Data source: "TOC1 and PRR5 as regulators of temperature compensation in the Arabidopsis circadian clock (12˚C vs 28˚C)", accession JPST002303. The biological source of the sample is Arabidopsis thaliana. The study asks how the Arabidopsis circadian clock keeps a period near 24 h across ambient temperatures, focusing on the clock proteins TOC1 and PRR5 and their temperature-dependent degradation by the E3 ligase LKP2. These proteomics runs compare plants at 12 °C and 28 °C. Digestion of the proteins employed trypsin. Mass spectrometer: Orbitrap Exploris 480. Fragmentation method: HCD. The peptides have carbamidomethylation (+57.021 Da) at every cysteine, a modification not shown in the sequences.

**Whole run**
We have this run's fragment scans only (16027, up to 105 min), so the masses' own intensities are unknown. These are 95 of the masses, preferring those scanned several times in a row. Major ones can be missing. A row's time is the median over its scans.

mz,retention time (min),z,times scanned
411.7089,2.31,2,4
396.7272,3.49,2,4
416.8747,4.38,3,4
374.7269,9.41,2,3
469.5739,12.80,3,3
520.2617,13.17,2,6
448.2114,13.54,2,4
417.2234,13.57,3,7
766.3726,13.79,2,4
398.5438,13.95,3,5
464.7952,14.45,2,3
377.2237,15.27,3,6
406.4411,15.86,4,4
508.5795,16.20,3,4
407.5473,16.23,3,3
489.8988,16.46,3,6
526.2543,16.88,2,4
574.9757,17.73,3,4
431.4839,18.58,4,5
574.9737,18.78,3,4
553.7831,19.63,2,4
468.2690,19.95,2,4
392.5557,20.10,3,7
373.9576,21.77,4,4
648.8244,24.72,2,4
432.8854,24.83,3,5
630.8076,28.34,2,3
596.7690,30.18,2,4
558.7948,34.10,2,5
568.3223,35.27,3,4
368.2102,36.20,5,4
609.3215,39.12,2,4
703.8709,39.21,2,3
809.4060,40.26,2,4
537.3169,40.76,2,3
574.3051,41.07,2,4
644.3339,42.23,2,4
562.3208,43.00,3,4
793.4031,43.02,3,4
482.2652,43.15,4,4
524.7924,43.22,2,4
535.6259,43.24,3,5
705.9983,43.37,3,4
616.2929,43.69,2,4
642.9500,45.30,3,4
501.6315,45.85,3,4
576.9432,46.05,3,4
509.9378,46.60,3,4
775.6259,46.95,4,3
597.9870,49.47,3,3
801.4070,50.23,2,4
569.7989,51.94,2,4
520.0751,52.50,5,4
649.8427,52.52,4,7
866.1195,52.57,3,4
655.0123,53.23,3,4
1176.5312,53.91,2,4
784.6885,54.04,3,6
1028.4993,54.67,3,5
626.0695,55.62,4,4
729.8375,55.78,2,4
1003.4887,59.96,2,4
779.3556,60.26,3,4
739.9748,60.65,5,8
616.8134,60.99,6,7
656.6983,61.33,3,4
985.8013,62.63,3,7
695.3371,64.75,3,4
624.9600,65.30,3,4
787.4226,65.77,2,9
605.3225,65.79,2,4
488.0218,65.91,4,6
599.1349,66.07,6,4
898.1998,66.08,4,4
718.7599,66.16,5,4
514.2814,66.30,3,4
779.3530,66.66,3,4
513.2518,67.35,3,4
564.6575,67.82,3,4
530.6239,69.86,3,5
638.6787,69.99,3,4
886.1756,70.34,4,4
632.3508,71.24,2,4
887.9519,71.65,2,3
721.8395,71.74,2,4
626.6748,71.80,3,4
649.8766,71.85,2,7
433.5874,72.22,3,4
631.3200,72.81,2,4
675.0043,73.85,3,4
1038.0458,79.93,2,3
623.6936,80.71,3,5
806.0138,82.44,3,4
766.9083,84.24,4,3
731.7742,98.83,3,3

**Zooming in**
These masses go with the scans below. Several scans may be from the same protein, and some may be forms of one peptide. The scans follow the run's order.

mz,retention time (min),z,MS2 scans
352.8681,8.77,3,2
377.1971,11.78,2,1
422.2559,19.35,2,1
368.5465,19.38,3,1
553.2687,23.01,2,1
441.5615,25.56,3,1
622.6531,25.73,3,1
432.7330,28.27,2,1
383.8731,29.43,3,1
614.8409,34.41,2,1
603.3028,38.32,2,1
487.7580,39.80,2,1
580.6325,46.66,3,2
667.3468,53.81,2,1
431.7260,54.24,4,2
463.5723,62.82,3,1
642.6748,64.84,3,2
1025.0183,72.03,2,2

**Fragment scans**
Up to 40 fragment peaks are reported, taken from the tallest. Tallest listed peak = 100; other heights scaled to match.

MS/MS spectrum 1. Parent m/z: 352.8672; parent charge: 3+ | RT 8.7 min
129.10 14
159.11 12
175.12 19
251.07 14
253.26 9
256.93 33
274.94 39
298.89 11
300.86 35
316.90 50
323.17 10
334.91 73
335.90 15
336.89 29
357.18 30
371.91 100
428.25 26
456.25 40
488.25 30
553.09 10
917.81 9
Candidates:
- RAEVLGNAAR (prob. 0.90)
Interpreted peaks:
* 175.12 = y1+
* 488.25 = y5+
* 357.18 = b3+
* 456.25 = b4+

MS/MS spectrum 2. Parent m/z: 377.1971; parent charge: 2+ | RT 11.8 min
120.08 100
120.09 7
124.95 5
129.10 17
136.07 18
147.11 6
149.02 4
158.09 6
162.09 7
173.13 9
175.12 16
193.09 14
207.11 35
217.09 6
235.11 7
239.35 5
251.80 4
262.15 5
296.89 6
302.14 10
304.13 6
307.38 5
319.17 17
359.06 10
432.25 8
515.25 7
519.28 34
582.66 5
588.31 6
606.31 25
Candidates:
- FSSIGSR (prob. 0.99)
Interpreted peaks:
* 175.12 = y1+
* 262.15 = y2+
* 319.17 = y3+
* 432.25 = y4+
* 519.28 = y5+
* 606.31 = y6+
* 235.11 = b2+
* 158.09 = y1-NH3+
* 302.14 = y3-NH3+
* 217.09 = b2-H2O+
* 304.13 = b3-H2O+
* 207.11 = a2+
* 120.08 = Imm-F

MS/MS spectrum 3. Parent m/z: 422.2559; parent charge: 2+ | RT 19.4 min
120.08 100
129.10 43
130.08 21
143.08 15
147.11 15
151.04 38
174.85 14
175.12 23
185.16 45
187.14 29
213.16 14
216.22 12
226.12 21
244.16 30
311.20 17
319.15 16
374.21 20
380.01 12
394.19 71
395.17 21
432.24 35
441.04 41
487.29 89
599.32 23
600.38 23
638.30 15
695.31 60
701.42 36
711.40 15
Candidates:
- AATIIQAR (prob. 0.99)
Interpreted peaks:
* 175.12 = y1+
* 374.21 = y3+
* 487.29 = y4+
* 600.38 = y5+
* 701.42 = y6+
* 143.08 = b2+
* 226.12 = b3-H2O+

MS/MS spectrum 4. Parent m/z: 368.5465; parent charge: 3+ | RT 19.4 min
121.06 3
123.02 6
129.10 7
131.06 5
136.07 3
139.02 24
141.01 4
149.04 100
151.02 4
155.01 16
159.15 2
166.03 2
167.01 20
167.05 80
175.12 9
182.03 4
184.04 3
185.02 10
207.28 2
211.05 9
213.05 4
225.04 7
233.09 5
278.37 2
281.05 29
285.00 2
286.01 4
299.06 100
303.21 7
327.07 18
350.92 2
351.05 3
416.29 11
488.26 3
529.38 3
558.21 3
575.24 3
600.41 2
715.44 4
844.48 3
Candidates:
- KMEDALIKR (prob. 0.90)
Interpreted peaks:
* 175.12 = y1+
* 303.21 = y2+
* 416.29 = y3+
* 529.38 = y4+
* 600.41 = y5+
* 715.44 = y6+
* 844.48 = y7+
* 488.26 = y8++
* 575.24 = b5+
* 558.21 = b5-NH3+

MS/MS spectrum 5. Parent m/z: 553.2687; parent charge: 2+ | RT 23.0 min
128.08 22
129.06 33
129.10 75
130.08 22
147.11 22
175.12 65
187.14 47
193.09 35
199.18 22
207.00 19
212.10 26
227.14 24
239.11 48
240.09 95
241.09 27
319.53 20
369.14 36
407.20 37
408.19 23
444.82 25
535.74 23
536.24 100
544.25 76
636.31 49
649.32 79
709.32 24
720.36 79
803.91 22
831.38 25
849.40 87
Candidates:
- QQEALETMR (prob. 0.99)
Interpreted peaks:
* 175.12 = y1+
* 407.20 = y3+
* 536.24 = y4+
* 649.32 = y5+
* 720.36 = y6+
* 849.40 = y7+
* 831.38 = y7-H2O+
* 239.11 = b2-H2O+
* 240.09 = b2-NH3+
* 369.14 = b3-NH3+
* 544.25 = precursor-H2O++

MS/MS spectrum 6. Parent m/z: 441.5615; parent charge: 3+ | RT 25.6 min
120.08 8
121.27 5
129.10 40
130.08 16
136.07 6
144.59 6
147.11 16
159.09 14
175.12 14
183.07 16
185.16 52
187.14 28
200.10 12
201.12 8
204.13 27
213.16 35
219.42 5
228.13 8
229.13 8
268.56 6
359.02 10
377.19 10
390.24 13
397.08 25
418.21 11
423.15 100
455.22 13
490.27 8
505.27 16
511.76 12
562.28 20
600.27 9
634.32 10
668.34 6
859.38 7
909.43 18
Candidates:
- AQTLSDRFAEGK (prob. 0.90)
Interpreted peaks:
* 147.11 = y1+
* 204.13 = y2+
* 909.43 = y8+
* 455.22 = y8++
* 511.76 = y9++
* 562.28 = y10++
* 200.10 = b2+
* 129.10 = y1-H2O+
* 130.08 = y1-NH3+
* 183.07 = b2-NH3+
* 120.08 = Imm-F

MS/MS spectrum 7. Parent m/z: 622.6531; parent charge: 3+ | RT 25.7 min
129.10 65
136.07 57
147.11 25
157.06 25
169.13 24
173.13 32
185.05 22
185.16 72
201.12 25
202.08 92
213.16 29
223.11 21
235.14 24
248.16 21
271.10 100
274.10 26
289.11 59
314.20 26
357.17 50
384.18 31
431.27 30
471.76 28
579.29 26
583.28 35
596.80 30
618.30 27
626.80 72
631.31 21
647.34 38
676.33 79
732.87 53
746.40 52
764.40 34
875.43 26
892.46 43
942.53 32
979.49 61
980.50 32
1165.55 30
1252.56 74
Candidates:
- SNSILVSGESGAGKTETTK (prob. 0.99)
Interpreted peaks:
* 147.11 = y1+
* 248.16 = y2+
* 579.29 = y5+
* 764.40 = y7+
* 892.46 = y9+
* 979.49 = y10+
* 1165.55 = y12+
* 583.28 = y12++
* 626.80 = y13++
* 676.33 = y14++
* 732.87 = y15++
* 202.08 = b2+
* 289.11 = b3+
* 129.10 = y1-H2O+
* 746.40 = y7-H2O+
* 875.43 = y9-NH3+
* 185.05 = b2-NH3+
* 271.10 = b3-H2O+
* 384.18 = b4-H2O+
* 173.13 = int(SI-CO)
* 185.16 = int(LV-CO)
* 201.12 = int(SI)
* 213.16 = int(LV)
* 274.10 = int(SGE)
* 314.20 = int(SIL)

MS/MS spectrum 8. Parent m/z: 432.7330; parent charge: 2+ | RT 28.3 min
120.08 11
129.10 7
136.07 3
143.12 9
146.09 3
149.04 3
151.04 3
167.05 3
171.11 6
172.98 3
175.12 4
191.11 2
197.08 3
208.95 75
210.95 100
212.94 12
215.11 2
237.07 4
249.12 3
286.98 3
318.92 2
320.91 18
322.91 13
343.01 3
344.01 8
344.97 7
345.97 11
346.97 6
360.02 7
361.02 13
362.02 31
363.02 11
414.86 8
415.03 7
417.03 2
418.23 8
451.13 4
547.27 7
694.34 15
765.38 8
Candidates:
- VAFESVGR (prob. 0.99)
Interpreted peaks:
* 175.12 = y1+
* 418.23 = y4+
* 547.27 = y5+
* 694.34 = y6+
* 765.38 = y7+
* 171.11 = b2+
* 215.11 = y2-NH3+
* 143.12 = a2+
* 120.08 = Imm-F

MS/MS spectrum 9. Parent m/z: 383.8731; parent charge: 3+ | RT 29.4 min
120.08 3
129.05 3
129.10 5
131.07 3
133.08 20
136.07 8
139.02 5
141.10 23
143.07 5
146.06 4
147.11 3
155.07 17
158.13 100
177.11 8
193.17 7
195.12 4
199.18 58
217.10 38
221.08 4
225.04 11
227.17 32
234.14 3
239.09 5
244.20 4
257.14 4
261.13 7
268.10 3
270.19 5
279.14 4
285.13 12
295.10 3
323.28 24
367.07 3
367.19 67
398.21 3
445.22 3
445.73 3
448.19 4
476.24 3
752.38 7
Candidates:
- LFHYLNQSK (prob. 0.90)
Interpreted peaks:
* 147.11 = y1+
* 234.14 = y2+
* 476.24 = y4+
* 752.38 = y6+
* 445.22 = y7++
* 398.21 = b3+
* 129.10 = y1-H2O+
* 120.08 = Imm-F
* 136.07 = Imm-Y

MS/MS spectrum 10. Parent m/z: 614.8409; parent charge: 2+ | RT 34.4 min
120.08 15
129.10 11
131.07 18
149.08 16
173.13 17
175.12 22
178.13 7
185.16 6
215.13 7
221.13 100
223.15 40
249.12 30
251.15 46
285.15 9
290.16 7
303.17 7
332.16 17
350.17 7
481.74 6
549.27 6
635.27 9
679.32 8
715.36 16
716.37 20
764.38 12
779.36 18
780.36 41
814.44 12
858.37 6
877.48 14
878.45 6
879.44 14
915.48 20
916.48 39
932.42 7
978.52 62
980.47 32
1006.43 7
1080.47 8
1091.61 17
Candidates:
- HLTIYQAVQR (prob. 0.99)
Interpreted peaks:
* 175.12 = y1+
* 303.17 = y2+
* 877.48 = y7+
* 978.52 = y8+
* 1091.61 = y9+
* 251.15 = b2+
* 223.15 = a2+

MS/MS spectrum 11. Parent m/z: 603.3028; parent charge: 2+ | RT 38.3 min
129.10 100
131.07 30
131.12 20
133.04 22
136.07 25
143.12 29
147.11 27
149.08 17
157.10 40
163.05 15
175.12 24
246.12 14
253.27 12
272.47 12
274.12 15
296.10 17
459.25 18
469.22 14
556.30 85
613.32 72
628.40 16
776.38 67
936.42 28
Candidates:
- GVLCYGPPGTGK (prob. 0.99)
Interpreted peaks:
* 147.11 = y1+
* 459.25 = y5+
* 556.30 = y6+
* 613.32 = y7+
* 776.38 = y8+
* 936.42 = y9+
* 157.10 = b2+
* 129.10 = a2+
* 246.12 = int(LC-CO)
* 274.12 = int(LC)
* 133.04 = Imm-C(cam)
* 136.07 = Imm-Y

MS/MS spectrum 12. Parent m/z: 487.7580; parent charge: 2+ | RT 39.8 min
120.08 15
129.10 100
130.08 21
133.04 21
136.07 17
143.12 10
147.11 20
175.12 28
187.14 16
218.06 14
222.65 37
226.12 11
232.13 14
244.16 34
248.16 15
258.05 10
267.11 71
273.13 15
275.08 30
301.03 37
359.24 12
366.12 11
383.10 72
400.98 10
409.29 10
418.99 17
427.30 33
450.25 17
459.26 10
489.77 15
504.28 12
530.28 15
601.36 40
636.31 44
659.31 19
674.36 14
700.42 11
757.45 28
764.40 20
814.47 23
Candidates:
- CGGVLEAIR (prob. 0.99)
Interpreted peaks:
* 175.12 = y1+
* 359.24 = y3+
* 601.36 = y5+
* 700.42 = y6+
* 757.45 = y7+
* 814.47 = y8+
* 218.06 = b2+
* 275.08 = b3+
* 133.04 = a1+

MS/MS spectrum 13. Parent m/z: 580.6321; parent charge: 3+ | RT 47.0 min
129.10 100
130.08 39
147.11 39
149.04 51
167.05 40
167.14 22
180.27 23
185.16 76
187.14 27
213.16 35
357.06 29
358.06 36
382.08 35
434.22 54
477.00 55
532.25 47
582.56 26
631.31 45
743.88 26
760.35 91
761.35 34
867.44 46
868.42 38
Candidates:
- M[+15.9949]REVVELPM[+15.9949]LHPEK (prob. 0.90)
Interpreted peaks:
* 147.11 = y1+
* 434.22 = y7++
* 532.25 = b4+
* 631.31 = b5+
* 760.35 = b6+
* 129.10 = y1-H2O+
* 130.08 = y1-NH3+

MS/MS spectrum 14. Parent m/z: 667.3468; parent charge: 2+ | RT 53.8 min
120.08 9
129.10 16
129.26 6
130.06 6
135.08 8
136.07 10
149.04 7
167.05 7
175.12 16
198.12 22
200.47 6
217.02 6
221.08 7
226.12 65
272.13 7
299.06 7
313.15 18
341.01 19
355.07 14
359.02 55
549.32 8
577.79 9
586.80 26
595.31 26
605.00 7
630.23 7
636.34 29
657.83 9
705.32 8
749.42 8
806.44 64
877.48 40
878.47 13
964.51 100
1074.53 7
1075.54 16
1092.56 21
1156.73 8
Candidates:
- GSPQSAGLSFLNR (prob. 0.99)
Interpreted peaks:
* 175.12 = y1+
* 636.34 = y5+
* 749.42 = y6+
* 806.44 = y7+
* 877.48 = y8+
* 964.51 = y9+
* 1092.56 = y10+
* 595.31 = y11++
* 272.13 = y2-NH3+
* 1075.54 = y10-NH3+
* 586.80 = y11-NH3++
* 198.12 = int(PQ-CO)
* 226.12 = int(PQ)
* 313.15 = int(SPQ)
* 120.08 = Imm-F

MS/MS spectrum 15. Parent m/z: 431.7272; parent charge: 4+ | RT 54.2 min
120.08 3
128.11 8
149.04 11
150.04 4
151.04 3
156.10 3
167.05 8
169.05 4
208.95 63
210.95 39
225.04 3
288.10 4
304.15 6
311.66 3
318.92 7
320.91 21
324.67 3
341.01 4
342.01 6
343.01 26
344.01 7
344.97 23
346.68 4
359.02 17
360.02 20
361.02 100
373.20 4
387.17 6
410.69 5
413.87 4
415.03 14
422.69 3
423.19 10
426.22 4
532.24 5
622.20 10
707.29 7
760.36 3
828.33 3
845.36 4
Compared with scan 13, the neutral mass is about 15.99 Da lighter. Shared peaks include scan 13's b4+ and b6+. Moved by the same mass, divided by the ion's charge: that scan's y7++ to 426.22.
Candidates:
- M[+15.9949]REVVELPMLHPEK (prob. 0.85)
Interpreted peaks:
* 373.20 = y3+
* 426.22 = y7++
* 532.24 = b4+
* 760.36 = b6+

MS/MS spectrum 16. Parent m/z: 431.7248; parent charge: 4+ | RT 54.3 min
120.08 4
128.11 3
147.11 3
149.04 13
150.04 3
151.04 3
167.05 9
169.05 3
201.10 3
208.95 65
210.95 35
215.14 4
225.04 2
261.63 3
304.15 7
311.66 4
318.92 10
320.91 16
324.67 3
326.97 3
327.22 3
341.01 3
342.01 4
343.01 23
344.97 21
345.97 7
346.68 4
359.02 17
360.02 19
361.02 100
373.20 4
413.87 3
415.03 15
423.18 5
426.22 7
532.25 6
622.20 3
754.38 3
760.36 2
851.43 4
Same precursor as scan 15 and at about the same time. The peaks in common include that scan's b4+, b6+, y3+ and y7++.
Candidates:
- M[+15.9949]REVVELPMLHPEK (prob. 0.90)
Interpreted peaks:
* 147.11 = y1+
* 373.20 = y3+
* 754.38 = y6+
* 851.43 = y7+
* 426.22 = y7++
* 532.25 = b4+
* 760.36 = b6+

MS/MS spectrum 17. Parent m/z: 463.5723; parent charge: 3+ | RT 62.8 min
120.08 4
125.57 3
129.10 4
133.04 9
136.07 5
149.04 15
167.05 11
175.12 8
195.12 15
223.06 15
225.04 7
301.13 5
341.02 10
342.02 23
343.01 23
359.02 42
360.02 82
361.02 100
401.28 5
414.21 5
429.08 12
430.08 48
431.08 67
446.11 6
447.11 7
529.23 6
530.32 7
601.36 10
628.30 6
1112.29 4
Candidates:
- YHLDVCAELLR (prob. 0.90)
Interpreted peaks:
* 175.12 = y1+
* 401.28 = y3+
* 530.32 = y4+
* 601.36 = y5+
* 301.13 = b2+
* 414.21 = b3+
* 529.23 = b4+
* 628.30 = b5+
* 133.04 = Imm-C(cam)
* 136.07 = Imm-Y

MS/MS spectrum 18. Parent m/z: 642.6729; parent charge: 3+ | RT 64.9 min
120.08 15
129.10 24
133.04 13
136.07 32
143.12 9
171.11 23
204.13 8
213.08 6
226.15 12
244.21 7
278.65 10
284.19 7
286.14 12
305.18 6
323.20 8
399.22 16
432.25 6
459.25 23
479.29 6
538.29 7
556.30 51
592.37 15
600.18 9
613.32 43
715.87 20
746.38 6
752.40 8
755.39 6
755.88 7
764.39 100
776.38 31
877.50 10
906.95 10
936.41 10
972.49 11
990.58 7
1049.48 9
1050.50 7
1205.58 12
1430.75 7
Relative to scan 11, the neutral mass is about 720.41 Da heavier. The peaks in common include that scan's y5+, y6+, y7+, y8+ and y9+. Moved by the same mass: that scan's b2+ to 877.50 (b9+ here).
Candidates:
- LGIDPPKGVLCYGPPGTGK (prob. 0.90)
Interpreted peaks:
* 204.13 = y2+
* 305.18 = y3+
* 459.25 = y5+
* 556.30 = y6+
* 278.65 = y6++
* 613.32 = y7+
* 776.38 = y8+
* 936.41 = y9+
* 1049.48 = y10+
* 1205.58 = y12+
* 715.87 = y14++
* 764.39 = y15++
* 906.95 = y18++
* 171.11 = b2+
* 284.19 = b3+
* 399.22 = b4+
* 877.50 = b9+
* 990.58 = b10+
* 129.10 = y1-H2O+
* 538.29 = y6-H2O+
* 755.39 = y15-H2O++
* 755.88 = y15-NH3++
* 143.12 = a2+
* 213.08 = int(DP)
* 226.15 = int(PK)
* 286.14 = int(GID)
* 323.20 = int(PPK)
* 479.29 = int(PPKGV)
* 592.37 = int(PPKGVL)
* 133.04 = Imm-C(cam)
* 136.07 = Imm-Y

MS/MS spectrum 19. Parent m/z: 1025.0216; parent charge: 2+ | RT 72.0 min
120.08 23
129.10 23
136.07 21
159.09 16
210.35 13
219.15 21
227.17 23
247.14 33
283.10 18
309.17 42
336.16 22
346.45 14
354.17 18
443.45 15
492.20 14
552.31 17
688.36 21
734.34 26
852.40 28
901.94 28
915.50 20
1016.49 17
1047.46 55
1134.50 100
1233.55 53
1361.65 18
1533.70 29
Candidates:
- FVVGLGDKVSPTDIEEGMR (prob. 0.90)
Interpreted peaks:
* 734.34 = y6+
* 1047.46 = y9+
* 1134.50 = y10+
* 1233.55 = y11+
* 1361.65 = y12+
* 1533.70 = y14+
* 852.40 = y16++
* 901.94 = y17++
* 247.14 = b2+
* 688.36 = b7+
* 915.50 = b9+
* 219.15 = a2+
* 1016.49 = precursor-NH3++
* 120.08 = Imm-F

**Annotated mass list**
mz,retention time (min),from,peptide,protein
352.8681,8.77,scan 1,RAEVLGNAAR,XI-K (or a close relative)
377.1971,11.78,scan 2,FSSIGSR,XI-K (or a close relative)
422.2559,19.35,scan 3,AATIIQAR,XI-K
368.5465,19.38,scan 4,KMEDALIKR,XI-K
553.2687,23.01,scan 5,QQEALETMR,XI-K
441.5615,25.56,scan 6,AQTLSDRFAEGK,UPL3
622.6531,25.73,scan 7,SNSILVSGESGAGKTETTK,XI-K (or a close relative)
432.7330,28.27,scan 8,VAFESVGR,TPLATE
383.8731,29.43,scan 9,LFHYLNQSK,XI-K
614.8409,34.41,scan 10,HLTIYQAVQR,UPL3
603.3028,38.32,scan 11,GVLCYGPPGTGK,RPT1A
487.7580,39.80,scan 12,CGGVLEAIR,XI-K (or a close relative)
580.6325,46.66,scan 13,M[+15.9949]REVVELPM[+15.9949]LHPEK,RPT1A
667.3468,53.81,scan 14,GSPQSAGLSFLNR,XI-K
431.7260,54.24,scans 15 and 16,M[+15.9949]REVVELPMLHPEK,RPT1A
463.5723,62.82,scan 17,YHLDVCAELLR,XI-K
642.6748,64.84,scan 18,LGIDPPKGVLCYGPPGTGK,RPT1A
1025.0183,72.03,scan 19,FVVGLGDKVSPTDIEEGMR,RPT1A

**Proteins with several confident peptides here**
- Scans 1, 2, 3, 4, 5, 7, 9, 12, 14 and 17: 10 peptides of Myosin-17 (XI-K, F4K5J1). These scans cover residues 149-167, 278-286, 352-362, 367-375, 602-608, 653-661, 731-740, 834-841, 926-934 and 1226-1238 of its 1531 residues. 4 of the peptides could also come from a close relative.
- Scans 6 and 10: 2 peptides of E3 ubiquitin-protein ligase UPL3 (UPL3, Q6WWW4). These scans cover residues 1229-1238 and 1354-1365 of its 1888 residues.
- Scans 11, 13, 15, 16, 18 and 19: 4 peptides of 26S proteasome regulatory subunit 7 homolog A (RPT1A, Q9SSB5). These scans cover residues 114-132, 180-193 and 197-215 of its 426 residues.